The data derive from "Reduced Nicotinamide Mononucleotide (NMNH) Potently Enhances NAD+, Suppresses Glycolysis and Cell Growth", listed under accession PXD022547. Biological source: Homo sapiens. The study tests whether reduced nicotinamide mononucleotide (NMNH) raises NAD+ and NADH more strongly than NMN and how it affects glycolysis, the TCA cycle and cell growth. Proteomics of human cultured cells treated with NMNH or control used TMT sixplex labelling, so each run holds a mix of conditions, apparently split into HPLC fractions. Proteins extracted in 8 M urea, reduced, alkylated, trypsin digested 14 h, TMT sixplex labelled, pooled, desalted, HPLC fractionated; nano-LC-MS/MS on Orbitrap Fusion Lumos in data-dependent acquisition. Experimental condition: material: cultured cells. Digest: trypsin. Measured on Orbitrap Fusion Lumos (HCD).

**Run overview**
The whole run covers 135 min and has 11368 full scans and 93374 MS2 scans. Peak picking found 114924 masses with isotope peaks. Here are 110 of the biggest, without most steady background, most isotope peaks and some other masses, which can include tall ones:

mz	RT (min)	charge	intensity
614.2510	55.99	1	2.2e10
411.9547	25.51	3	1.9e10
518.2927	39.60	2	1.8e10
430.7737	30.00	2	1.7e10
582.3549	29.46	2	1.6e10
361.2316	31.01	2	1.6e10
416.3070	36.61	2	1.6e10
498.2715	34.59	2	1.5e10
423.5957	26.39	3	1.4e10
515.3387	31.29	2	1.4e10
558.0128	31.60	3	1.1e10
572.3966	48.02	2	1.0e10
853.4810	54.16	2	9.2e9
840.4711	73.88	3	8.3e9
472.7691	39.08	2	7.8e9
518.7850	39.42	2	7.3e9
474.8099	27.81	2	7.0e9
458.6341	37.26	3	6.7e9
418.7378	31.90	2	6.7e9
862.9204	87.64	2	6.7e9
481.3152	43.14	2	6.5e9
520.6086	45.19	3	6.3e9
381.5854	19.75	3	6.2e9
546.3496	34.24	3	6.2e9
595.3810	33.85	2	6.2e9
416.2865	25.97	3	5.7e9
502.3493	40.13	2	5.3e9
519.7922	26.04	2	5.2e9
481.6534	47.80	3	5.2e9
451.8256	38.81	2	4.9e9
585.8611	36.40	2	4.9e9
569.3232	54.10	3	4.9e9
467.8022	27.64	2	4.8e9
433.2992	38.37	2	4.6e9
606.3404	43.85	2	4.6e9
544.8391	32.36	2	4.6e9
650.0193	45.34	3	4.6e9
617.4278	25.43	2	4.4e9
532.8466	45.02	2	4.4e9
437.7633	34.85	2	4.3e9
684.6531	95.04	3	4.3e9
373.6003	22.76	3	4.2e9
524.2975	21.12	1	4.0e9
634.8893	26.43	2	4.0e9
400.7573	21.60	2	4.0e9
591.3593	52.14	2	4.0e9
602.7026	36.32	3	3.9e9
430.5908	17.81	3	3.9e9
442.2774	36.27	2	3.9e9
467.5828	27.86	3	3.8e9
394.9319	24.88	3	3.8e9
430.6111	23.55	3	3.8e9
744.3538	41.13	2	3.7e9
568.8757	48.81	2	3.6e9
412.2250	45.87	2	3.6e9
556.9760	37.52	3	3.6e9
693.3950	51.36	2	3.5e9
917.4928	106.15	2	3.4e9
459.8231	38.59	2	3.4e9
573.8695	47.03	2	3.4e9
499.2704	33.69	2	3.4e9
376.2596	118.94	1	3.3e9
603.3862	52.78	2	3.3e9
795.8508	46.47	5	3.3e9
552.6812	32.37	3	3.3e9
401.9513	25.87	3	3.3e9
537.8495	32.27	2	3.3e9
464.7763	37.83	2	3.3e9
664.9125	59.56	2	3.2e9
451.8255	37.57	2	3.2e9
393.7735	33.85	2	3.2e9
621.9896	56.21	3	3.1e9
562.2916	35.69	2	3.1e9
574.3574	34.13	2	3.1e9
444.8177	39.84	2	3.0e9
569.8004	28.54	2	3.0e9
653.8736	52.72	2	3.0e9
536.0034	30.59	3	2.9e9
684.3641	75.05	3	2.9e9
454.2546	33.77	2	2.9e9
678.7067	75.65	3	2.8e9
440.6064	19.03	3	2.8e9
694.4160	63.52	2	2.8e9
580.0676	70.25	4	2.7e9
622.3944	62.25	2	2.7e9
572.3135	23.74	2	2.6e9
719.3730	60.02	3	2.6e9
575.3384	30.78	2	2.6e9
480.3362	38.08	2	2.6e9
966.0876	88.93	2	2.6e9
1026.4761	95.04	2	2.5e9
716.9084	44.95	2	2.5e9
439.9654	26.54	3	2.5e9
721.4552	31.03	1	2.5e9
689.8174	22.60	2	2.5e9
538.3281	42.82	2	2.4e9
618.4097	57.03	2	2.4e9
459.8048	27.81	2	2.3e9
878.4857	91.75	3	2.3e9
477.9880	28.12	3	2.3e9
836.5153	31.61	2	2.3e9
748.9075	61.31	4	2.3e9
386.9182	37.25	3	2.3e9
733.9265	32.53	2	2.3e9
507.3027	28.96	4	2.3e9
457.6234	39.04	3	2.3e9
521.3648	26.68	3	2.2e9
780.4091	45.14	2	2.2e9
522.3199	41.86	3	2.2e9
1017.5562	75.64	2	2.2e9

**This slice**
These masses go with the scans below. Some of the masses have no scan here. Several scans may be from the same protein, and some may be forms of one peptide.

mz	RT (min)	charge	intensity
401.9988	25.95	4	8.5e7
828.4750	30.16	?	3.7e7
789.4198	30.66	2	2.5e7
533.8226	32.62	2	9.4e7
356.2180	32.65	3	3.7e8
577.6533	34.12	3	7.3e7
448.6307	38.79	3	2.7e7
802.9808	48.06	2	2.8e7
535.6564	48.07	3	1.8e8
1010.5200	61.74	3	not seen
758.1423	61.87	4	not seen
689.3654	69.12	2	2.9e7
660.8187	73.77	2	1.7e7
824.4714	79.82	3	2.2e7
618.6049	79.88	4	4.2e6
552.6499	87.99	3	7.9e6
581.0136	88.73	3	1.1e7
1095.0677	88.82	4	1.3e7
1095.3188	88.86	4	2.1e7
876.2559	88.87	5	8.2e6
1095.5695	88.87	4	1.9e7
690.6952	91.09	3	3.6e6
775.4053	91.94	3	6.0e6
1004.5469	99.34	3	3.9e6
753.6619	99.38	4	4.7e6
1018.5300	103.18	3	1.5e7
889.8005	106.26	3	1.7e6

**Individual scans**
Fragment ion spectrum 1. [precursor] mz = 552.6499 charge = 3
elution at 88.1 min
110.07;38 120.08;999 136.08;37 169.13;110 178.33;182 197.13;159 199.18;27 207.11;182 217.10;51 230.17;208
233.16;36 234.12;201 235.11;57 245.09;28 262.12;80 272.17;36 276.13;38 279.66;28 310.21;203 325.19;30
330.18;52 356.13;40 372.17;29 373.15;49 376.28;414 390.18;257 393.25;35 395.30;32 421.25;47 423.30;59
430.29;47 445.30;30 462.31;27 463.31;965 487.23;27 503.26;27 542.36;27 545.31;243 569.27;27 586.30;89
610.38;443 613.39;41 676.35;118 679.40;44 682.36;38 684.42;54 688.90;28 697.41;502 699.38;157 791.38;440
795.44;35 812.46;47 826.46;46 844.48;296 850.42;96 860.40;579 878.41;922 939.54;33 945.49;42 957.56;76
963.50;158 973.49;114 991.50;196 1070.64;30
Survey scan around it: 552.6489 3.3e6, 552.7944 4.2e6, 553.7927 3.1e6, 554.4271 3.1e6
Rank 1: NFQPVIIFSFSK(+229.16)
Conf.: 99%
Next best: -
Identified fragments:
| m/z | ion |
|---|---|
| 120.08 | imm. F |
| 169.13 | int PV-CO |
| 197.13 | int PV |
| 207.11 | int FS-CO |
| 217.10 | int FS-H2O |
| 230.17 | tag ion |
| 234.12 | a_2 |
| 235.11 | int FS |
| 245.09 | b_2-NH3 |
| 262.12 | b_2 |
| 276.13 | int FQ |
| 310.21 | int PVI |
| 325.19 | int QPV |
| 372.17 | b_3-H2O |
| 373.15 | b_3-NH3 |
| 376.28 | y_1 |
| 390.18 | b_3 |
| 423.30 | int PVII |
| 445.30 | y_2-H2O |
| 463.31 | y_2 |
| 487.23 | b_4 |
| 569.27 | b_5-NH3 |
| 586.30 | b_5 |
| 610.38 | y_3 |
| 679.40 | y_4-H2O |
| 682.36 | b_6-NH3 |
| 697.41 | y_4 |
| 699.38 | b_6 |
| 795.44 | b_7-NH3 |
| 812.46 | b_7 |
| 826.46 | y_5-H2O |
| 844.48 | y_5 |
| 939.54 | y_6-H2O |
| 957.56 | y_6 |
| 1070.64 | y_7 |

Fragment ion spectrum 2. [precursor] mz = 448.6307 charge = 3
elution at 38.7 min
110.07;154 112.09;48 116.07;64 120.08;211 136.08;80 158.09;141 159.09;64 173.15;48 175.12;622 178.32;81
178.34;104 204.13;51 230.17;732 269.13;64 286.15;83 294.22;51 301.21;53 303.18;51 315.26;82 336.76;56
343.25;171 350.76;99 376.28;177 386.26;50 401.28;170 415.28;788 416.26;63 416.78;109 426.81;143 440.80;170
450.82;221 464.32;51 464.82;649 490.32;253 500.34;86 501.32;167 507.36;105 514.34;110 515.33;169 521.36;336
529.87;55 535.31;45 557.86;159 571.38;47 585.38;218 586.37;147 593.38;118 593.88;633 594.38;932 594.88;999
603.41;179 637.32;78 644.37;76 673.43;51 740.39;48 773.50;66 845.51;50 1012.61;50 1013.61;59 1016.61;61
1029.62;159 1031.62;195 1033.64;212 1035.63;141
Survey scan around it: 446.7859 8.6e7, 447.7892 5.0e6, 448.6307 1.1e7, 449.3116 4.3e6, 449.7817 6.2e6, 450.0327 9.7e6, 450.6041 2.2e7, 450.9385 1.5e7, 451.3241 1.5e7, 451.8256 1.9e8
Rank 1: (+229.16)-LK(+229.16)EVLQR
Conf.: 99%
Next best: -
Identified fragments:
| m/z | ion |
|---|---|
| 112.09 | imm. R-NH3 |
| 158.09 | y_1-NH3 |
| 175.12 | y_1 |
| 230.17 | tag ion |
| 286.15 | y_2-NH3 |
| 303.18 | y_2 |
| 315.26 | a_1 |
| 343.25 | b_1 |
| 350.76 | b_2^2 |
| 415.28 | b_3^2 |
| 416.26 | y_3 |
| 464.82 | b_4^2 |
| 501.32 | y_6^2 |
| 515.33 | y_4 |
| 521.36 | b_5^2 |
| 644.37 | y_5 |

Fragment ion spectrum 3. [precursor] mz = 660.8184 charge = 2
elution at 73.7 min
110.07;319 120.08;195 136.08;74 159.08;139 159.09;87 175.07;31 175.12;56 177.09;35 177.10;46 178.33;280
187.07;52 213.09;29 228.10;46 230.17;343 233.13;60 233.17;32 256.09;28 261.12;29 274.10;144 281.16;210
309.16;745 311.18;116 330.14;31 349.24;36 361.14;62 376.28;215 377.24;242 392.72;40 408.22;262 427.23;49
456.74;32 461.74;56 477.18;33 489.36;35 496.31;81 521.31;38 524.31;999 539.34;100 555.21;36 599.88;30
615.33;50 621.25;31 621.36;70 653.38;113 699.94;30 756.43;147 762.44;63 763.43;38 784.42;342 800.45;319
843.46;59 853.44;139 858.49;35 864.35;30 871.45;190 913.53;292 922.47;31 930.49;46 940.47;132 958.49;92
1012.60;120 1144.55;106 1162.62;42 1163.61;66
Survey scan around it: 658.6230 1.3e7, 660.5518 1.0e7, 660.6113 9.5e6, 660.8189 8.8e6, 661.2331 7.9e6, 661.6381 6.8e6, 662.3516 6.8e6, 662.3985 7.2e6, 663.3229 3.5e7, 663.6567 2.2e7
Rank 1: (+229.16)-FFPYSSADAS
Conf.: 99%
Next best: -
Identified fragments:
| m/z | ion |
|---|---|
| 120.08 | imm. F |
| 136.08 | imm. Y |
| 159.08 | y_2-H2O |
| 177.09 | y_2 |
| 230.17 | tag ion |
| 274.10 | y_3-H2O |
| 349.24 | a_1 |
| 361.14 | int SSAD |
| 377.24 | b_1 |
| 496.31 | a_2 |
| 524.31 | b_2 |
| 621.25 | int PYSSAD |
| 621.36 | b_3 |
| 756.43 | a_4 |
| 784.42 | b_4 |
| 843.46 | a_5 |
| 853.44 | b_5-H2O |
| 871.45 | b_5 |
| 930.49 | a_6 |
| 940.47 | b_6-H2O |
| 958.49 | b_6 |
| 1144.55 | b_8 |

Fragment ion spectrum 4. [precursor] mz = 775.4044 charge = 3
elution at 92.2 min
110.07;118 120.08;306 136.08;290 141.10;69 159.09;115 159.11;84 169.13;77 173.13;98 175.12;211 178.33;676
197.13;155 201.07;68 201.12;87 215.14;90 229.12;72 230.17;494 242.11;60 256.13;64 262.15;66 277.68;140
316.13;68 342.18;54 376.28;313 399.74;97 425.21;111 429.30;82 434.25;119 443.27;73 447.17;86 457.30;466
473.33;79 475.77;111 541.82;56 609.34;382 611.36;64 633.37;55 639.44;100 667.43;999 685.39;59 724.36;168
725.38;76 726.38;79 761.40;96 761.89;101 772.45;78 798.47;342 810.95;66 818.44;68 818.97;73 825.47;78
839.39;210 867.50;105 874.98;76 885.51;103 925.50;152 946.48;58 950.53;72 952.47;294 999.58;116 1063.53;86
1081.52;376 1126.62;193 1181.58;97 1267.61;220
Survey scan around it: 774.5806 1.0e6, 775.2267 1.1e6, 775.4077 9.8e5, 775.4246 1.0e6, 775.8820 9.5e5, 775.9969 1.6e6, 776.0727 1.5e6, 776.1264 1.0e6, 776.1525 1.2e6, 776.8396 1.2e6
Rank 1: (+229.16)-NLPIMSTASVEIDDALYSR
Conf.: 99%
Next best: -
Identified fragments:
| m/z | ion |
|---|---|
| 136.08 | imm. Y |
| 175.12 | y_1 |
| 229.12 | int VE |
| 230.17 | tag ion |
| 262.15 | y_2 |
| 342.18 | int PIM |
| 425.21 | y_3 |
| 429.30 | a_2 |
| 457.30 | b_2 |
| 609.34 | y_5 |
| 639.44 | a_4 |
| 667.43 | b_4 |
| 724.36 | y_6 |
| 798.47 | b_5 |
| 839.39 | y_7 |
| 867.50 | b_6-H2O |
| 885.51 | b_6 |
| 952.47 | y_8 |
| 1081.52 | y_9 |
| 1126.62 | b_9-H2O |
| 1267.61 | y_11 |

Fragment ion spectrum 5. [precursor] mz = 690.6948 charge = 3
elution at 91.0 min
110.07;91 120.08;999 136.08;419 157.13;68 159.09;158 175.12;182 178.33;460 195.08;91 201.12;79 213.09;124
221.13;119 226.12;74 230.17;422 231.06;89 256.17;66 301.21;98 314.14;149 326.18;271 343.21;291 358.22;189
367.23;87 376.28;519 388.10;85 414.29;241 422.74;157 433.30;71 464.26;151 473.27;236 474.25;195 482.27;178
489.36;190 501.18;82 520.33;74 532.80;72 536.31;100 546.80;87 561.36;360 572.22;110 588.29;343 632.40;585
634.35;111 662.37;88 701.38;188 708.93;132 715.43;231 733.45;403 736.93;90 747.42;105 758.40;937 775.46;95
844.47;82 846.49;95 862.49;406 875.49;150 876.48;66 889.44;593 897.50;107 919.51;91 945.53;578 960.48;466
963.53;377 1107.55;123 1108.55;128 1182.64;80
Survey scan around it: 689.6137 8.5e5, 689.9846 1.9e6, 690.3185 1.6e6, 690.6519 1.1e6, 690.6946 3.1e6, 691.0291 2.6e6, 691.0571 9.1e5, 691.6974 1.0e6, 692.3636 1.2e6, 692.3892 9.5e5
Rank 1: (+229.16)-ALFATETFAMGINMPAR
Conf.: 99%
Next best: -
Identified fragments:
| m/z | ion |
|---|---|
| 120.08 | imm. F |
| 175.12 | y_1 |
| 230.17 | tag ion |
| 301.21 | b_1 |
| 326.18 | y_3-NH3 |
| 343.21 | y_3 |
| 414.29 | b_2 |
| 474.25 | y_4 |
| 561.36 | b_3 |
| 588.29 | y_5 |
| 632.40 | b_4 |
| 701.38 | y_6 |
| 715.43 | b_5-H2O |
| 733.45 | b_5 |
| 758.40 | y_7 |
| 844.47 | b_6-H2O |
| 862.49 | b_6 |
| 889.44 | y_8 |
| 945.53 | b_7-H2O |
| 960.48 | y_9 |
| 963.53 | b_7 |
| 1107.55 | y_10 |
| 1108.55 | y_10 isotope |

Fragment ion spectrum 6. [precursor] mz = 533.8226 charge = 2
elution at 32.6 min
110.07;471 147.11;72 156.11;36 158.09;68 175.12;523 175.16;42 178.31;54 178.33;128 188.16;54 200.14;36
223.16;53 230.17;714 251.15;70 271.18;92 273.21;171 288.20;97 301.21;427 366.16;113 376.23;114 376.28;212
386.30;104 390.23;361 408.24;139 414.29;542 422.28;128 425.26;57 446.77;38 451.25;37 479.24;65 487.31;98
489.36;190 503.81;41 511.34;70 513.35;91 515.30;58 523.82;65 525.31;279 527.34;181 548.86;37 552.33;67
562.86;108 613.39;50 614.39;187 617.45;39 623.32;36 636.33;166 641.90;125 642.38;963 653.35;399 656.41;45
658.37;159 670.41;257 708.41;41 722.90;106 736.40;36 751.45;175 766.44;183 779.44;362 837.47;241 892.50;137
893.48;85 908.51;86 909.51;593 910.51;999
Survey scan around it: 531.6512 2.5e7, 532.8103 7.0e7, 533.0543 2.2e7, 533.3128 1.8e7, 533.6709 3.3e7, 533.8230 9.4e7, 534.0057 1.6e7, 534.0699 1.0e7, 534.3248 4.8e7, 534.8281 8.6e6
Rank 1: (+229.16)-ALPMHIR
Conf.: 99%
Next best: -
Identified fragments:
| m/z | ion |
|---|---|
| 110.07 | imm. H |
| 158.09 | y_1-NH3 |
| 175.12 | y_1 |
| 223.16 | int HI-CO |
| 230.17 | tag ion |
| 251.15 | int HI |
| 271.18 | y_2-NH3 |
| 273.21 | a_1 |
| 288.20 | y_2 |
| 301.21 | b_1 |
| 366.16 | int PMH |
| 386.30 | a_2 |
| 390.23 | b_5^2 |
| 408.24 | y_3-NH3 |
| 414.29 | b_2 |
| 425.26 | y_3 |
| 446.77 | b_6^2 |
| 479.24 | int LPMH |
| 511.34 | b_3 |
| 525.31 | p-NH3^2 |
| 614.39 | a_4 |
| 636.33 | y_5-NH3 |
| 642.38 | b_4 |
| 653.35 | y_5 |
| 751.45 | a_5 |
| 766.44 | y_6 |
| 779.44 | b_5 |

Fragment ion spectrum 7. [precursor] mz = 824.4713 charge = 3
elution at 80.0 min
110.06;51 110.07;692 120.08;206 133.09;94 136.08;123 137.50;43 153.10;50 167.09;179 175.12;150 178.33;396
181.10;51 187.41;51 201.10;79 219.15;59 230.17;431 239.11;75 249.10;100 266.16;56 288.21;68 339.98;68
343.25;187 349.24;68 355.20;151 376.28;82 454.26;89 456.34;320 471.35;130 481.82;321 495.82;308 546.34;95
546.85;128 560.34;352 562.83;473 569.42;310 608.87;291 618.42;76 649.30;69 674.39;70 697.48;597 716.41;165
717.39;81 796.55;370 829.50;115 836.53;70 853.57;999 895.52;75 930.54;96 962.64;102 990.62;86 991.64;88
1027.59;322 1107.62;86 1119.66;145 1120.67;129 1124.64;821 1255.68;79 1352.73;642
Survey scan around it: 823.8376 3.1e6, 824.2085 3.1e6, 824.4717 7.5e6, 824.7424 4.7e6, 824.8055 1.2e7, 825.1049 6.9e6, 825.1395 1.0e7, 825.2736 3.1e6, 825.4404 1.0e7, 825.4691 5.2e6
Rank 1: (+229.16)-LLIQVGHEPMPPTLGTNVLGR
Conf.: 99%
Next best: -
Identified fragments:
| m/z | ion |
|---|---|
| 110.07 | imm. H |
| 175.12 | y_1 |
| 230.17 | tag ion |
| 343.25 | b_1 |
| 456.34 | b_2 |
| 495.82 | b_7^2 |
| 560.34 | b_8^2 |
| 562.83 | y_11^2 |
| 569.42 | b_3 |
| 608.87 | b_9^2 |
| 674.39 | b_10^2 |
| 697.48 | b_4 |
| 716.41 | y_7 |
| 796.55 | b_5 |
| 829.50 | y_8 |
| 853.57 | b_6 |
| 930.54 | y_9 |
| 990.62 | b_7 |
| 1027.59 | y_10 |
| 1107.62 | y_11-NH3 |
| 1124.64 | y_11 |
| 1255.68 | y_12 |
| 1352.73 | y_13 |

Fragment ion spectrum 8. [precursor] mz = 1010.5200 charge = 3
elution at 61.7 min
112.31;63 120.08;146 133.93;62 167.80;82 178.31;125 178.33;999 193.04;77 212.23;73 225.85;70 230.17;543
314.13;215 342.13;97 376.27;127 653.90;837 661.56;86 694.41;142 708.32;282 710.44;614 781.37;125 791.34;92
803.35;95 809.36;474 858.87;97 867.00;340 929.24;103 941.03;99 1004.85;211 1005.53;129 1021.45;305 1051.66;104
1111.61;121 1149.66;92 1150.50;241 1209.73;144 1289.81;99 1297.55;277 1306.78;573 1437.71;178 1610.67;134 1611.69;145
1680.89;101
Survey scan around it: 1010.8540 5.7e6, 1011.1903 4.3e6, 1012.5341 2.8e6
Rank 1: (+229.16)-SC(+57.02)GSSTPDEFPTDIPGTK(+229.16)GNFK(+229.16)
Conf.: 99%
Next best: -
Identified fragments:
| m/z | ion |
|---|---|
| 120.08 | imm. F |
| 230.17 | tag ion |
| 314.13 | int TPD |
| 342.13 | int PDE |
| 376.27 | y_1 |
| 653.90 | y_8^2 |
| 694.41 | y_4 |
| 708.32 | b_5 |
| 710.44 | y_9^2 |
| 781.37 | a_6 |
| 791.34 | b_6-H2O |
| 809.36 | b_6 |
| 867.00 | y_12^2 |
| 1004.85 | p-NH3^3 |
| 1021.45 | b_8 |
| 1051.66 | y_5 |
| 1150.50 | b_9 |
| 1209.73 | y_7 |
| 1297.55 | b_10 |
| 1306.78 | y_8 |
| 1610.67 | b_13 |

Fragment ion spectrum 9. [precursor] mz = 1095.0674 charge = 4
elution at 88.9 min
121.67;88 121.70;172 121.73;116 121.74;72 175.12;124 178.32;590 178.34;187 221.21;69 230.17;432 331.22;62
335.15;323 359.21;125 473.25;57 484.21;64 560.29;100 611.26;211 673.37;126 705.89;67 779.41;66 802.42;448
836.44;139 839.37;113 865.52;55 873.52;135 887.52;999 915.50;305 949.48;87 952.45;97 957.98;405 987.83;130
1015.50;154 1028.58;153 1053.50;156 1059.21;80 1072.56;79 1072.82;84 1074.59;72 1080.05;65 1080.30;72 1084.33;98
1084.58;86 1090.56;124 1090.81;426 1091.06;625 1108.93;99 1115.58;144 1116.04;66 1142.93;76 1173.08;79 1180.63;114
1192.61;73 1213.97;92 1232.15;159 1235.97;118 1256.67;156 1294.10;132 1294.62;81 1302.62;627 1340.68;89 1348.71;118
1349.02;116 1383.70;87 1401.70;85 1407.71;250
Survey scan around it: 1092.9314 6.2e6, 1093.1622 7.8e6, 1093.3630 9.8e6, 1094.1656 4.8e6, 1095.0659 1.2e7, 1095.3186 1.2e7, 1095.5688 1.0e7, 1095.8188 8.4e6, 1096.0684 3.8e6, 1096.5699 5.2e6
Rank 1: (+229.16)-ENSIEILSSTIK(+229.16)PYNAEDNENFK(+229.16)TIVEFEC(+57.02)R
Conf.: 99%
Next best: -
Identified fragments:
| m/z | ion |
|---|---|
| 175.12 | y_1 |
| 230.17 | tag ion |
| 331.22 | a_1 |
| 335.15 | y_2 |
| 359.21 | b_1 |
| 473.25 | b_2 |
| 560.29 | b_3 |
| 611.26 | y_4 |
| 673.37 | b_4 |
| 705.89 | y_9^2 |
| 779.41 | y_10^2 |
| 802.42 | b_5 |
| 836.44 | y_11^2 |
| 839.37 | y_6 |
| 887.52 | b_12^2 |
| 915.50 | b_6 |
| 949.48 | y_13-NH3^2 |
| 952.45 | y_7 |
| 957.98 | y_13^2 |
| 987.83 | y_20^3 |
| 1015.50 | y_14^2 |
| 1028.58 | b_7 |
| 1053.50 | y_8 |
| 1059.21 | y_22^3 |
| 1074.59 | b_15^2 |
| 1090.56 | p-H2O^4 |
| 1090.81 | p-NH3^4 |
| 1091.06 | p-NH3^4 isotope |
| 1108.93 | b_23^3 |
| 1192.61 | y_26^3 |
| 1232.15 | b_18^2 |
| 1294.10 | y_19-NH3^2 |
| 1302.62 | y_19^2 |
| 1401.70 | b_30^3 |

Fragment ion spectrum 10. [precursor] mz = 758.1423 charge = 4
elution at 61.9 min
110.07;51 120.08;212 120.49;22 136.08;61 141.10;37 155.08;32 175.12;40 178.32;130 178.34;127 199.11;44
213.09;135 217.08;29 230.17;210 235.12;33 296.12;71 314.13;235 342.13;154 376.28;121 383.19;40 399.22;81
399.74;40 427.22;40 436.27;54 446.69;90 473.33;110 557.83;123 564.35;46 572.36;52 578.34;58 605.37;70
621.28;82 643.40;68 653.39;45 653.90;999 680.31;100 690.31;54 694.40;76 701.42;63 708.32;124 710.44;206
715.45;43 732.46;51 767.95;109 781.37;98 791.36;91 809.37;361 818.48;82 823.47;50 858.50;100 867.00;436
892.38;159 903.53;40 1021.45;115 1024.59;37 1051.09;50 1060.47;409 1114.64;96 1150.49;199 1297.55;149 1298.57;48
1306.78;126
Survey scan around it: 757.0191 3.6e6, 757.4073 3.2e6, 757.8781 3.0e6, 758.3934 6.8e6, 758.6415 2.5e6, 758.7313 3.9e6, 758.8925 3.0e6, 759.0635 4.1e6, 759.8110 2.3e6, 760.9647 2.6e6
The same neutral mass as scan 8, at another charge and at about the same time. The peaks in common include that scan's b_9, b_10, y_1, y_4, y_8, y_8^2, y_9^2 and y_12^2.
Rank 1: (+229.16)-SC(+57.02)GSSTPDEFPTDIPGTK(+229.16)GNFK(+229.16)
Conf.: 99%
Next best: -
Identified fragments:
| m/z | ion |
|---|---|
| 120.08 | imm. F |
| 155.08 | int PG |
| 199.11 | int TP |
| 213.09 | int PD |
| 217.08 | int TD |
| 230.17 | tag ion |
| 296.12 | int TPD-H2O |
| 314.13 | int TPD |
| 342.13 | int PDE |
| 376.28 | y_1 |
| 383.19 | int DIPG |
| 427.22 | int PTDI |
| 436.27 | y_8^3 |
| 578.34 | y_12^3 |
| 605.37 | y_7^2 |
| 621.28 | b_4 |
| 653.90 | y_8^2 |
| 690.31 | b_5-H2O |
| 694.40 | y_4 |
| 708.32 | b_5 |
| 710.44 | y_9^2 |
| 767.95 | y_10^2 |
| 781.37 | a_6 |
| 791.36 | b_6-H2O |
| 809.37 | b_6 |
| 818.48 | y_11^2 |
| 858.50 | y_12-NH3^2 |
| 867.00 | y_12^2 |
| 1021.45 | b_8 |
| 1150.49 | b_9 |
| 1297.55 | b_10 |
| 1306.78 | y_8 |

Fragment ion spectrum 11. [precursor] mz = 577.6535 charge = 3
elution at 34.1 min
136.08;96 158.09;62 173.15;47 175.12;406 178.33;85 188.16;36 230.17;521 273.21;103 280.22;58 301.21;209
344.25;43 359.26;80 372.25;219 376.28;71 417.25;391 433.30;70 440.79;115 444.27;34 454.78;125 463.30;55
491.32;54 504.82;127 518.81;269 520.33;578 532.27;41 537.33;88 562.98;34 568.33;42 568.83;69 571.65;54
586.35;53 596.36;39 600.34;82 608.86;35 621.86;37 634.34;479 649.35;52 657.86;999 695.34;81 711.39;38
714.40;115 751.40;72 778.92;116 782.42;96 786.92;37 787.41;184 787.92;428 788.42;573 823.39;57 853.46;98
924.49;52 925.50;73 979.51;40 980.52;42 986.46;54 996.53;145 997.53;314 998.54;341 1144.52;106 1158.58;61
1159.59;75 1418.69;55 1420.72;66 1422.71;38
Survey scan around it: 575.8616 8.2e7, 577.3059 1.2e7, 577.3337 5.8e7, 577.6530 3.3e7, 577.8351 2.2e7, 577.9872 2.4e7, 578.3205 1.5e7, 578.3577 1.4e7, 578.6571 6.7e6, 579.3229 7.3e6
Rank 1: (+229.16)-K(+229.16)GTYQYDLER
Conf.: 99%
Next best: -
Identified fragments:
| m/z | ion |
|---|---|
| 136.08 | imm. Y |
| 158.09 | y_1-NH3 |
| 175.12 | y_1 |
| 230.17 | tag ion |
| 417.25 | y_3 |
| 454.78 | b_4^2 |
| 518.81 | b_5^2 |
| 532.27 | y_4 |
| 571.65 | p-H2O^3 |
| 600.34 | b_6^2 |
| 649.35 | b_7-NH3^2 |
| 657.86 | b_7^2 |
| 695.34 | y_5 |
| 714.40 | b_8^2 |
| 778.92 | b_9^2 |
| 823.39 | y_6 |
| 986.46 | y_7 |
| 1144.52 | y_9 |

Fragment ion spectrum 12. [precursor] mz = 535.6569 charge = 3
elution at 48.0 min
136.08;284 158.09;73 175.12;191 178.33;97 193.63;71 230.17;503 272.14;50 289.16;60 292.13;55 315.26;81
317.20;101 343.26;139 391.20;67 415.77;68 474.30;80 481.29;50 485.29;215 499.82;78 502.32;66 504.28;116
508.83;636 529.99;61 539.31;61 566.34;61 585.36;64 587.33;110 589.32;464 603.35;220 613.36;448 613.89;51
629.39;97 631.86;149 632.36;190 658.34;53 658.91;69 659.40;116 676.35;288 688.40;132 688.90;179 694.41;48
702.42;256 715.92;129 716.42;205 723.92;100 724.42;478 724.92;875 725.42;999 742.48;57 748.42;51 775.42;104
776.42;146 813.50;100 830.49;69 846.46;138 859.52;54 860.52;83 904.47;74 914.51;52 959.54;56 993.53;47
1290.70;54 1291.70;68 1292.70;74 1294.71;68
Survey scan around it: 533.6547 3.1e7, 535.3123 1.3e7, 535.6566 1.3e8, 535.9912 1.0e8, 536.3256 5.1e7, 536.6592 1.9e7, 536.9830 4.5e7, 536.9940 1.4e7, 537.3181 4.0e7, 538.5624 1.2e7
Rank 1: (+229.16)-LMDSVALK(+229.16)GGR
Conf.: 99%
Next best: -
Identified fragments:
| m/z | ion |
|---|---|
| 158.09 | y_1-NH3 |
| 175.12 | y_1 |
| 230.17 | tag ion |
| 272.14 | y_3-NH3 |
| 289.16 | y_3 |
| 315.26 | a_1 |
| 343.26 | b_1 |
| 415.77 | y_6^2 |
| 474.30 | b_2 |
| 499.82 | y_8-H2O^2 |
| 508.83 | y_8^2 |
| 566.34 | y_9^2 |
| 589.32 | b_3 |
| 629.39 | y_4-NH3 |
| 631.86 | y_10^2 |
| 632.36 | y_10^2 isotope |
| 658.34 | b_4-H2O |
| 658.91 | b_8^2 |
| 676.35 | b_4 |
| 742.48 | y_5-NH3 |
| 775.42 | b_5 |
| 846.46 | b_6 |
| 959.54 | b_7 |

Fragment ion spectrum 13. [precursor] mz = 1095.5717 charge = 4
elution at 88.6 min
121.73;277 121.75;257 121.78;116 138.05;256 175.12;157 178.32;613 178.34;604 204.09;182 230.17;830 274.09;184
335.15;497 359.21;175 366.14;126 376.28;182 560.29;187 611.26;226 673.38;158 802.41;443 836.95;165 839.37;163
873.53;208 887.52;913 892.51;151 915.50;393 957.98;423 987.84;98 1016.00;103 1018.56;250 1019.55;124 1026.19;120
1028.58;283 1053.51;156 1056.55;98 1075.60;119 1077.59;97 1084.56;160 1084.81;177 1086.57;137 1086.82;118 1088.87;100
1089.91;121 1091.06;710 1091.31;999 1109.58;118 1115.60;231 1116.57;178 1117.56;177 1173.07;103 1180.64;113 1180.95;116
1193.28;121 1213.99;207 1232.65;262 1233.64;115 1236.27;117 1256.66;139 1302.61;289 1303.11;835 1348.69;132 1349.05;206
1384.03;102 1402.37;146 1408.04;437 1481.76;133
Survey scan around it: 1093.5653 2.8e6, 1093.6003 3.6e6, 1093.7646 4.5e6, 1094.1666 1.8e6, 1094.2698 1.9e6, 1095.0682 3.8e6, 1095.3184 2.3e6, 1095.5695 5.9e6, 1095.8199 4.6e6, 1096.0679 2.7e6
Rank 1: (+229.16)-ENSIEILSSTIK(+229.16)PYNAEDNENFK(+229.16)TIVEFEC(+57.02)R isolated at M+2
Conf.: 90%
Next best: -
Identified fragments:
| m/z | ion |
|---|---|
| 175.12 | y_1 |
| 230.17 | tag ion |
| 335.15 | y_2 |
| 359.21 | b_1 |
| 560.29 | b_3 |
| 611.26 | y_4 |
| 673.38 | b_4 |
| 802.41 | b_5 |
| 839.37 | y_6 |
| 887.52 | b_12^2 |
| 915.50 | b_6 |
| 957.98 | y_13^2 |
| 987.84 | y_20^3 |
| 1028.58 | b_7 |
| 1053.51 | y_8 |
| 1115.60 | b_8 |
| 1302.61 | y_19^2 |
| 1303.11 | y_19^2 isotope |

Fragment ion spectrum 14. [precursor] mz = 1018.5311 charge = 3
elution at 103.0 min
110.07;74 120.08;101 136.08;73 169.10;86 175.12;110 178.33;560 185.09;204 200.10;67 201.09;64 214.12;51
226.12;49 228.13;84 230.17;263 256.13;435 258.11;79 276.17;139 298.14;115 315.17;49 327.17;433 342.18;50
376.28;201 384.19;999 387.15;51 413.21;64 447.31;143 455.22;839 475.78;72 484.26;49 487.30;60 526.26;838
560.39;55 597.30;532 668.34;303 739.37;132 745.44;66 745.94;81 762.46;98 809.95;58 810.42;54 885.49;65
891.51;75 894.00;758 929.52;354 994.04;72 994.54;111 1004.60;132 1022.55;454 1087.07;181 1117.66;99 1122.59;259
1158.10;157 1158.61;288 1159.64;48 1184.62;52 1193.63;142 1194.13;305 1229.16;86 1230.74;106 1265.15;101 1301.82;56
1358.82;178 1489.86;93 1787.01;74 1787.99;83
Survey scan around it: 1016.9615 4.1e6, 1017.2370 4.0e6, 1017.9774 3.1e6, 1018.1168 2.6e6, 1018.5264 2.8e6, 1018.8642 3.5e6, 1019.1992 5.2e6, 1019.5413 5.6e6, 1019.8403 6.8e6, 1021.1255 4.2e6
Rank 1: (+42.01)-AAAAGAAAAAAAEGEAPAEMGALLLEK(+229.16)ETR
Conf.: 99%
Next best: -
Identified fragments:
| m/z | ion |
|---|---|
| 169.10 | int AP |
| 175.12 | y_1 |
| 185.09 | b_2 |
| 200.10 | int AAG |
| 201.09 | int AE |
| 214.12 | int AAA |
| 228.13 | a_3 |
| 230.17 | tag ion |
| 256.13 | b_3 |
| 258.11 | int AEG |
| 276.17 | y_2 |
| 298.14 | int EAP |
| 327.17 | b_4 |
| 384.19 | b_5 |
| 387.15 | int AEGE |
| 455.22 | b_6 |
| 487.30 | int EK(+229.16) |
| 526.26 | b_7 |
| 597.30 | b_8 |
| 668.34 | b_9 |
| 739.37 | b_10 |
| 745.44 | y_11^2 |
| 762.46 | y_4 |
| 809.95 | y_12^2 |
| 810.42 | b_11 |
| 885.49 | y_14-NH3^2 |
| 891.51 | y_5 |
| 894.00 | y_14^2 |
| 929.52 | y_15^2 |
| 994.04 | y_16^2 |
| 994.54 | y_16^2 isotope |
| 1004.60 | y_6 |
| 1022.55 | y_17^2 |
| 1087.07 | y_18^2 |
| 1122.59 | y_19^2 |
| 1158.10 | y_20^2 |
| 1158.61 | y_20^2 isotope |
| 1184.62 | y_21-H2O^2 |
| 1193.63 | y_21^2 |
| 1194.13 | y_21^2 isotope |
| 1229.16 | y_22^2 |
| 1358.82 | y_10 |
| 1489.86 | y_11 |
| 1787.01 | y_14 |

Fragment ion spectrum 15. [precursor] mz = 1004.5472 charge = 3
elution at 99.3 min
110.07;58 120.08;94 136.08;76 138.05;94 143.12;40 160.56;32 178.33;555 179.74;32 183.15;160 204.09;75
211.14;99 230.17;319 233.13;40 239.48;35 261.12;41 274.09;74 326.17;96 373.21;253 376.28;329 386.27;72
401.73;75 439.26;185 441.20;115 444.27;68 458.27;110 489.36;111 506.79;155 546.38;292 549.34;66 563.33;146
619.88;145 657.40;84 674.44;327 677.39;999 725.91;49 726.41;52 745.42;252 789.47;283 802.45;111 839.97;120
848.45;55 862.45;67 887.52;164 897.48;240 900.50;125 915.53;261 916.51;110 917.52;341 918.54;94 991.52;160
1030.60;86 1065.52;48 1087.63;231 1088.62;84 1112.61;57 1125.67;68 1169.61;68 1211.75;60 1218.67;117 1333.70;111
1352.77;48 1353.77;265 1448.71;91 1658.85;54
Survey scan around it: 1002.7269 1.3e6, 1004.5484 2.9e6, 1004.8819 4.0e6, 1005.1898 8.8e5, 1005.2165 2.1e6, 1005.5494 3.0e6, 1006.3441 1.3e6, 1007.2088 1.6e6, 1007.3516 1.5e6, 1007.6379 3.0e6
Rank 1: (+229.16)-RFPDGIPLLDPIDDMGIQDQGLK(+229.16)
Conf.: 99%
Next best: -
Identified fragments:
| m/z | ion |
|---|---|
| 120.08 | imm. F |
| 183.15 | int IP-CO |
| 211.14 | int IP |
| 230.17 | tag ion |
| 326.17 | int LDP |
| 373.21 | b_4^2 |
| 376.28 | y_1 |
| 386.27 | b_1 |
| 401.73 | b_5^2 |
| 439.26 | int PLLD |
| 441.20 | int DPID |
| 458.27 | b_6^2 |
| 489.36 | y_2 |
| 506.79 | b_7^2 |
| 546.38 | y_3 |
| 563.33 | b_8^2 |
| 619.88 | b_9^2 |
| 657.40 | y_4-NH3 |
| 674.44 | y_4 |
| 677.39 | b_10^2 |
| 725.91 | b_11^2 |
| 726.41 | b_11^2 isotope |
| 745.42 | b_4 |
| 789.47 | y_5 |
| 802.45 | b_5 |
| 839.97 | b_13^2 |
| 887.52 | a_6 |
| 897.48 | b_14^2 |
| 900.50 | y_6-NH3 |
| 915.53 | b_6 |
| 917.52 | y_6 |
| 991.52 | b_16^2 |
| 1030.60 | y_7 |
| 1087.63 | y_8 |
| 1125.67 | b_8 |
| 1169.61 | b_19^2 |
| 1218.67 | y_9 |
| 1333.70 | y_10 |
| 1353.77 | b_10 |
| 1448.71 | y_11 |
| 1658.85 | y_13 |

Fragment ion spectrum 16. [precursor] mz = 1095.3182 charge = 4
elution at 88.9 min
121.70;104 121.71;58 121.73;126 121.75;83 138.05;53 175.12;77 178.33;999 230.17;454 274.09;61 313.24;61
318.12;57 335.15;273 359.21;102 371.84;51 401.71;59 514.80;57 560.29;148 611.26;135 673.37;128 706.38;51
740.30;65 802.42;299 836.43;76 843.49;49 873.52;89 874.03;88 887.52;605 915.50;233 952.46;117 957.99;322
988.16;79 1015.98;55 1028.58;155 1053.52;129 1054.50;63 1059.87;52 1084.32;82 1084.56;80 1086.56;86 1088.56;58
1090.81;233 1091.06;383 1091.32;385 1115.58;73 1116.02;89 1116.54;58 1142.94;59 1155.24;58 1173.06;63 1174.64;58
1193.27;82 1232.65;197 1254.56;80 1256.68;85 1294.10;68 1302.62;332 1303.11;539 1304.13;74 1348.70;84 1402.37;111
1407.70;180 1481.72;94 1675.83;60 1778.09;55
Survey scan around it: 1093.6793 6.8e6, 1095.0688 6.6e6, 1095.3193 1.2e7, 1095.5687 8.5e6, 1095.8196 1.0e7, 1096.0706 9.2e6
Rank 1: (+229.16)-ENSIEILSSTIK(+229.16)PYNAEDNENFK(+229.16)TIVEFEC(+57.02)R isolated at M+1
Conf.: 40%
Next best: (+229.16)-ENSIEILSSTIK(+229.16)PYN(+0.98)AEDNENFK(+229.16)TIVEFEC(+57.02)R - 30%
Identified fragments, assuming the first:
| m/z | ion |
|---|---|
| 175.12 | y_1 |
| 230.17 | tag ion |
| 318.12 | y_2-NH3 |
| 335.15 | y_2 |
| 359.21 | b_1 |
| 560.29 | b_3 |
| 611.26 | y_4 |
| 673.37 | b_4 |
| 740.30 | y_5 |
| 802.42 | b_5 |
| 836.43 | y_11^2 |
| 887.52 | b_12^2 |
| 915.50 | b_6 |
| 952.46 | y_7 |
| 957.99 | y_13^2 |
| 1028.58 | b_7 |
| 1053.52 | y_8 |
| 1090.81 | p-NH3^4 |
| 1091.06 | p-NH3^4 isotope |
| 1091.32 | p-NH3^4 2nd isotope |
| 1174.64 | b_17^2 |
| 1294.10 | y_19-NH3^2 |
| 1302.62 | y_19^2 |

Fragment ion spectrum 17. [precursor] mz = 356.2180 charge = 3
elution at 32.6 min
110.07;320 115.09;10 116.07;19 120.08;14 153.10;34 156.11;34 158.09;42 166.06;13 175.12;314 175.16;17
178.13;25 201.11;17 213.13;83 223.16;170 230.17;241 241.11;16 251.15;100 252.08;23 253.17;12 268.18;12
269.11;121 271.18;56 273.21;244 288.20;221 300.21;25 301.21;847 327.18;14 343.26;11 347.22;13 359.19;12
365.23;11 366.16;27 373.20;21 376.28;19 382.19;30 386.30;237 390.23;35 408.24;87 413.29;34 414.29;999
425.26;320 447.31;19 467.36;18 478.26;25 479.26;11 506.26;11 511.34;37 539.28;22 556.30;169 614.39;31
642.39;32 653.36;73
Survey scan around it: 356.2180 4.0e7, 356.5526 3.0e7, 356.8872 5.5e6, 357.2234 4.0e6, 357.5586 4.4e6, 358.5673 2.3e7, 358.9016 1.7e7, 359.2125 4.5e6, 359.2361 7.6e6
The same neutral mass as scan 6, in a different charge state and at about the same time. The peaks in common include scan 6's b_2, b_3, b_4, b_5^2, y_1, y_2, y_3 and y_5.
Rank 1: (+229.16)-ALPMHIR
Conf.: 99%
Next best: -
Identified fragments:
| m/z | ion |
|---|---|
| 110.07 | imm. H |
| 158.09 | y_1-NH3 |
| 175.12 | y_1 |
| 213.13 | y_3^2 |
| 223.16 | int HI-CO |
| 230.17 | tag ion |
| 241.11 | int MH-CO |
| 251.15 | int HI |
| 269.11 | int MH |
| 271.18 | y_2-NH3 |
| 273.21 | a_1 |
| 288.20 | y_2 |
| 301.21 | b_1 |
| 327.18 | y_5^2 |
| 366.16 | int PMH |
| 382.19 | int MHI |
| 386.30 | a_2 |
| 390.23 | b_5^2 |
| 408.24 | y_3-NH3 |
| 414.29 | b_2 |
| 425.26 | y_3 |
| 511.34 | b_3 |
| 539.28 | y_4-NH3 |
| 556.30 | y_4 |
| 614.39 | a_4 |
| 642.39 | b_4 |
| 653.36 | y_5 |

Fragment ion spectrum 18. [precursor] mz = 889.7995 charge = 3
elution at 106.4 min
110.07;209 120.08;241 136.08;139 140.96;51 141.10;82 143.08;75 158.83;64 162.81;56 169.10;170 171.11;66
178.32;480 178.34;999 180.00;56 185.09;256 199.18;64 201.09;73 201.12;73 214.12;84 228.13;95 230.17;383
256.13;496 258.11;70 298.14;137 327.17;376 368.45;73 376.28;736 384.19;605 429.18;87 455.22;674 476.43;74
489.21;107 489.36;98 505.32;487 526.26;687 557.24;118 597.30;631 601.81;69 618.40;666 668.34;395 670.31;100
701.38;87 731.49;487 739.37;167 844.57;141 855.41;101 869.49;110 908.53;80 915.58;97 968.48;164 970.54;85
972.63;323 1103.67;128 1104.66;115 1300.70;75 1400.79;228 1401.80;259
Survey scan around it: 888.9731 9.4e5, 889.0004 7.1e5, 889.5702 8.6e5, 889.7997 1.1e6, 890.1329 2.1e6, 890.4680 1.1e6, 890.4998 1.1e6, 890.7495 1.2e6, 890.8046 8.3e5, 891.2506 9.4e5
Relative to scan 14, this peptide measures about 386.19 Da lighter. The peaks in common include that scan's b_3, b_4, b_5, b_6, b_7, b_8, b_9 and b_10. Moved by the same mass: that scan's y_4 to 376.28 (y_1 here), y_5 to 505.32 (y_2 here), y_6 to 618.40 (y_3 here), y_10 to 972.63 (y_7 here), y_11 to 1103.67 (y_8 here).
Rank 1: (+42.01)-AAAAGAAAAAAAEGEAPAEMGALLLEK(+229.16)
Conf.: 99%
Next best: -
Identified fragments:
| m/z | ion |
|---|---|
| 141.10 | int AP-CO |
| 143.08 | int AA |
| 169.10 | int AP |
| 185.09 | b_2 |
| 201.09 | int AE |
| 214.12 | int AAA |
| 228.13 | a_3 |
| 230.17 | tag ion |
| 256.13 | b_3 |
| 298.14 | int EAP |
| 327.17 | b_4 |
| 376.28 | y_1 |
| 384.19 | b_5 |
| 429.18 | int PAEM |
| 455.22 | b_6 |
| 505.32 | y_2 |
| 526.26 | b_7 |
| 557.24 | int PAEMGA |
| 597.30 | b_8 |
| 618.40 | y_3 |
| 668.34 | b_9 |
| 731.49 | y_4 |
| 739.37 | b_10 |
| 844.57 | y_5 |
| 972.63 | y_7 |
| 1103.67 | y_8 |

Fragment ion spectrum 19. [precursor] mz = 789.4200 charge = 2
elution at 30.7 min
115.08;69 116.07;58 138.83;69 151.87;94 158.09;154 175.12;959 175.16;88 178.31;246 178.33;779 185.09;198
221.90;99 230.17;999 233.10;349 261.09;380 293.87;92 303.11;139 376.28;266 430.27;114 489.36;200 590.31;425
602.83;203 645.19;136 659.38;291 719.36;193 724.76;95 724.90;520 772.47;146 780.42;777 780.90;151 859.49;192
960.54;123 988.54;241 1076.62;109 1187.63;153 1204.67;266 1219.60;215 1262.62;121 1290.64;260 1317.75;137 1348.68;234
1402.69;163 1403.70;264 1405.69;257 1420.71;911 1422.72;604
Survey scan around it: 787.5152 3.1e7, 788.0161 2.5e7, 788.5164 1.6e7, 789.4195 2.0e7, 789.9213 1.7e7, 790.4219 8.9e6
Rank 1: EMIQK(+229.16)EC(+57.02)AAIR
Conf.: 99%
Next best: -
Identified fragments:
| m/z | ion |
|---|---|
| 158.09 | y_1-NH3 |
| 175.12 | y_1 |
| 230.17 | tag ion |
| 233.10 | a_2 |
| 261.09 | b_2 |
| 303.11 | int C(+57.02)AA |
| 430.27 | y_4 |
| 590.31 | y_5 |
| 602.83 | y_8^2 |
| 659.38 | y_9^2 |
| 719.36 | y_6 |
| 724.90 | y_10^2 |
| 780.42 | p-H2O^2 |
| 780.90 | p-NH3^2 |
| 859.49 | b_5 |
| 960.54 | a_6 |
| 988.54 | b_6 |
| 1076.62 | y_7 |
| 1187.63 | y_8-NH3 |
| 1204.67 | y_8 |
| 1219.60 | b_8 |
| 1290.64 | b_9 |
| 1317.75 | y_9 |

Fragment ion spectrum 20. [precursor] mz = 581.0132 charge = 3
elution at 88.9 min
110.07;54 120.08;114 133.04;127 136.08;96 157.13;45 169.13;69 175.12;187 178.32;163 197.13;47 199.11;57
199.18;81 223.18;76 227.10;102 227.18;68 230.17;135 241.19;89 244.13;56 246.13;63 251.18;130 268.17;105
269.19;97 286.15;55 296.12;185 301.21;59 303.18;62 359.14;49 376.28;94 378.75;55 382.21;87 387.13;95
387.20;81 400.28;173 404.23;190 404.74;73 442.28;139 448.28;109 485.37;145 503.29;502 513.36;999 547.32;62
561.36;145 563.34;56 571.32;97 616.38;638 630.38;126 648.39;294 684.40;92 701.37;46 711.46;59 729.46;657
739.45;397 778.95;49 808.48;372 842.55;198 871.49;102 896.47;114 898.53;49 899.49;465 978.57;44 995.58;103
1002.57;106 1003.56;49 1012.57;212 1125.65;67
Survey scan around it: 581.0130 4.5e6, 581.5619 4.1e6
Rank 1: (+229.16)-LGIPEC(+57.02)ILLVTQR
Conf.: 99%
Next best: -
Identified fragments:
| m/z | ion |
|---|---|
| 133.04 | imm. C(cam) |
| 175.12 | y_1 |
| 199.11 | int PE-CO |
| 199.18 | int IL-CO |
| 227.10 | int PE |
| 227.18 | int IL |
| 230.17 | tag ion |
| 268.17 | int GIP |
| 286.15 | y_2-NH3 |
| 303.18 | y_2 |
| 387.13 | int PEC(+57.02) |
| 387.20 | y_3-NH3 |
| 400.28 | b_2 |
| 404.23 | y_3 |
| 485.37 | a_3 |
| 503.29 | y_4 |
| 513.36 | b_3 |
| 616.38 | y_5 |
| 711.46 | a_5 |
| 729.46 | y_6 |
| 739.45 | b_5 |
| 842.55 | y_7 |
| 871.49 | a_6 |
| 899.49 | b_6 |
| 1002.57 | y_8 |
| 1012.57 | b_7 |
| 1125.65 | b_8 |
Apparently also in the isolation window: (+229.16)-AFLSPPTLLEGPLR (3+, m/z 580.68): y_4 442.28, b_2 448.28, b_3 561.36, y_5 571.32, b_4 648.39, y_6 684.40, y_9 995.58

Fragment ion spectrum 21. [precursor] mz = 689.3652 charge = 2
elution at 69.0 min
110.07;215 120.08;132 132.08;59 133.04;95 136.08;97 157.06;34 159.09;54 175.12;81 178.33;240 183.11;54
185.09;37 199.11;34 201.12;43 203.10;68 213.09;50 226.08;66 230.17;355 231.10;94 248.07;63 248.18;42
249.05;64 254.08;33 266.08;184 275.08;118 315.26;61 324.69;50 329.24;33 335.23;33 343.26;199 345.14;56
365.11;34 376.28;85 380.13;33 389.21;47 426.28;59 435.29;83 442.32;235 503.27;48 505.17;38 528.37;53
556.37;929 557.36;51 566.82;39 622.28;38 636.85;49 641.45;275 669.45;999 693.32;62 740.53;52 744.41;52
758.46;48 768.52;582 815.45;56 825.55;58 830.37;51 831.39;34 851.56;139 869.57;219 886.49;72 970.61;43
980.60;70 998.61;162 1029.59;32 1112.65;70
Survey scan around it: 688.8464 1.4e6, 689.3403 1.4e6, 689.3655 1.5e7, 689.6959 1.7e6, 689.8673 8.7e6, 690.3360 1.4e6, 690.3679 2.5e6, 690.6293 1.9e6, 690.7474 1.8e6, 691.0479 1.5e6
Rank 1: (+229.16)-LVNIVTENC(+57.02)S
Conf.: 99%
Next best: -
Identified fragments:
| m/z | ion |
|---|---|
| 133.04 | imm. C(cam) |
| 183.11 | int VT-H2O |
| 201.12 | int VT |
| 203.10 | int TE-CO |
| 213.09 | int TE-H2O |
| 230.17 | tag ion |
| 231.10 | int TE |
| 248.07 | y_2-H2O |
| 266.08 | y_2 |
| 275.08 | int NC(+57.02) |
| 315.26 | a_1 |
| 343.26 | b_1 |
| 345.14 | int TEN |
| 380.13 | y_3 |
| 442.32 | b_2 |
| 505.17 | int TENC(+57.02) |
| 528.37 | a_3 |
| 556.37 | b_3 |
| 641.45 | a_4 |
| 669.45 | b_4 |
| 740.53 | a_5 |
| 768.52 | b_5 |
| 851.56 | b_6-H2O |
| 869.57 | b_6 |
| 970.61 | a_7 |
| 980.60 | b_7-H2O |
| 998.61 | b_7 |
| 1112.65 | b_8 |

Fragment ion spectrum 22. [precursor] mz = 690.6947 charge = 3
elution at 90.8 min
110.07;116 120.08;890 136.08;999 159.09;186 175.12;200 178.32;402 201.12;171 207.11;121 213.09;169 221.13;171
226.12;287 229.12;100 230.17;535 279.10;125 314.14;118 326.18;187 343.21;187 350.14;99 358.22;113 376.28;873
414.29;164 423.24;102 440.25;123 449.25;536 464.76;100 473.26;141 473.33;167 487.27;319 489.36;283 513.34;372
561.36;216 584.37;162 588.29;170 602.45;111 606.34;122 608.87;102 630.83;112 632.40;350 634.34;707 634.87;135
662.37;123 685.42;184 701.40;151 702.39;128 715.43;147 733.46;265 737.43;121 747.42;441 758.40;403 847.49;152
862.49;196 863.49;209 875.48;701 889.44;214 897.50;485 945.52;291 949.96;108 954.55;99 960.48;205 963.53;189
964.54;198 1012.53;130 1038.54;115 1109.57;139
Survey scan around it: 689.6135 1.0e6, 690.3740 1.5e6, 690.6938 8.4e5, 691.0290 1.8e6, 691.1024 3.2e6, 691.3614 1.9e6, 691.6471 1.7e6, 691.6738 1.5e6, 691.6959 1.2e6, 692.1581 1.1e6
The same precursor as scan 5 and at about the same time. The peaks in common include that scan's b_6, b_7, y_1, y_3, y_5, y_7, y_8 and y_9.
Rank 1: (+229.16)-ALFATETFAMGINMPAR
Conf.: 99%
Next best: -
Identified fragments:
| m/z | ion |
|---|---|
| 120.08 | imm. F |
| 175.12 | y_1 |
| 230.17 | tag ion |
| 326.18 | y_3-NH3 |
| 343.21 | y_3 |
| 414.29 | b_2 |
| 561.36 | b_3 |
| 588.29 | y_5 |
| 632.40 | b_4 |
| 715.43 | b_5-H2O |
| 758.40 | y_7 |
| 862.49 | b_6 |
| 863.49 | b_6 isotope |
| 889.44 | y_8 |
| 945.52 | b_7-H2O |
| 960.48 | y_9 |
| 963.53 | b_7 |
| 964.54 | b_7 isotope |
Apparently also in the isolation window: (+229.16)-EQFLQYAYDITFDPDTAHK(+229.16) (4+, m/z 690.85): y_1 376.28, b_2 487.27, y_2 513.34, y_3 584.37, b_3 634.34, y_4 685.42, b_4 747.42, b_5 875.48, y_6 897.50, y_7 1012.53, b_6 1038.54

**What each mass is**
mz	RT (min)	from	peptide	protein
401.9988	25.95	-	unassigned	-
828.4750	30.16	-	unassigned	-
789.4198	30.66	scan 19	EMIQK(+229.16)EC(+57.02)AAIR	AP1G1
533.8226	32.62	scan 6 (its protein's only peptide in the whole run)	(+229.16)-ALPMHIR	LGB of Bos taurus, a contaminant (rests on one peptide)
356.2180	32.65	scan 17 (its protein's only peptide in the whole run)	(+229.16)-ALPMHIR	LGB of Bos taurus, a contaminant (rests on one peptide)
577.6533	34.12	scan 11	(+229.16)-K(+229.16)GTYQYDLER	AKAP13
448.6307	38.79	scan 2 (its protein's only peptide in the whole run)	(+229.16)-LK(+229.16)EVLQR	BLTP3A (or a close relative) (rests on one peptide)
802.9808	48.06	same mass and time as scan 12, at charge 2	(+229.16)-LMDSVALK(+229.16)GGR	CZIB
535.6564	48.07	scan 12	(+229.16)-LMDSVALK(+229.16)GGR	CZIB
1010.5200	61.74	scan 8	(+229.16)-SC(+57.02)GSSTPDEFPTDIPGTK(+229.16)GNFK(+229.16)	EIF2S3
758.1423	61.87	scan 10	(+229.16)-SC(+57.02)GSSTPDEFPTDIPGTK(+229.16)GNFK(+229.16)	EIF2S3
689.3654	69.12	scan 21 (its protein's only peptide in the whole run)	(+229.16)-LVNIVTENC(+57.02)S	OTUD6B (rests on one peptide)
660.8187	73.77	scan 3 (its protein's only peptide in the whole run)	(+229.16)-FFPYSSADAS	STK10 (rests on one peptide)
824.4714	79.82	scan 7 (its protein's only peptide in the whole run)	(+229.16)-LLIQVGHEPMPPTLGTNVLGR	MTCH1 (rests on one peptide)
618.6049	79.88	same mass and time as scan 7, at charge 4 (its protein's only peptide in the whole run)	(+229.16)-LLIQVGHEPMPPTLGTNVLGR	MTCH1 (rests on one peptide)
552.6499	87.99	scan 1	NFQPVIIFSFSK(+229.16)	MTREX
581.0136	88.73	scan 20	(+229.16)-LGIPEC(+57.02)ILLVTQR	AKAP13
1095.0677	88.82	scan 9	(+229.16)-ENSIEILSSTIK(+229.16)PYNAEDNENFK(+229.16)TIVEFEC(+57.02)R	CZIB
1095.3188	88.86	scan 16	(+229.16)-ENSIEILSSTIK(+229.16)PYNAEDNENFK(+229.16)TIVEFEC(+57.02)R isolated at M+1 (only a guess)	CZIB, if the peptide is right
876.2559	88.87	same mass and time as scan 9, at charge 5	(+229.16)-ENSIEILSSTIK(+229.16)PYNAEDNENFK(+229.16)TIVEFEC(+57.02)R	CZIB
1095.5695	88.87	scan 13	(+229.16)-ENSIEILSSTIK(+229.16)PYNAEDNENFK(+229.16)TIVEFEC(+57.02)R isolated at M+2	CZIB
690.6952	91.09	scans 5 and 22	(+229.16)-ALFATETFAMGINMPAR	MTREX
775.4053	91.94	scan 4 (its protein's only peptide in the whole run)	(+229.16)-NLPIMSTASVEIDDALYSR	UBA6 (rests on one peptide)
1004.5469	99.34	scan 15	(+229.16)-RFPDGIPLLDPIDDMGIQDQGLK(+229.16)	MTREX
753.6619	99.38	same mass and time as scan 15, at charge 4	(+229.16)-RFPDGIPLLDPIDDMGIQDQGLK(+229.16)	MTREX
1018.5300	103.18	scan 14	(+42.01)-AAAAGAAAAAAAEGEAPAEMGALLLEK(+229.16)ETR	EHMT2
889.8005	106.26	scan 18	(+42.01)-AAAAGAAAAAAAEGEAPAEMGALLLEK(+229.16)	EHMT2

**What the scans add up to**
- Scans 1, 5, 15 and 22: 3 peptides of Exosome RNA helicase MTR4 (MTREX, P42285). These scans cover residues 385-396, 478-494 and 769-791 of its 1042 residues.
- Scans 9, 12 and 13: 2 peptides of CXXC motif containing zinc binding protein (CZIB, Q9NWV4). These scans cover residues 48-58 and 73-103 of its 160 residues. Scan 16 may belong here too.
- Scans 11 and 20: 2 peptides of A-kinase anchor protein 13 (AKAP13, Q12802). These scans cover residues 2137-2149 and 2644-2653 of its 2813 residues.
- Scans 14 and 18: 2 peptides of Histone-lysine N-methyltransferase EHMT2 (EHMT2, Q96KQ7). These scans cover residues 2-31 of its 1210 residues.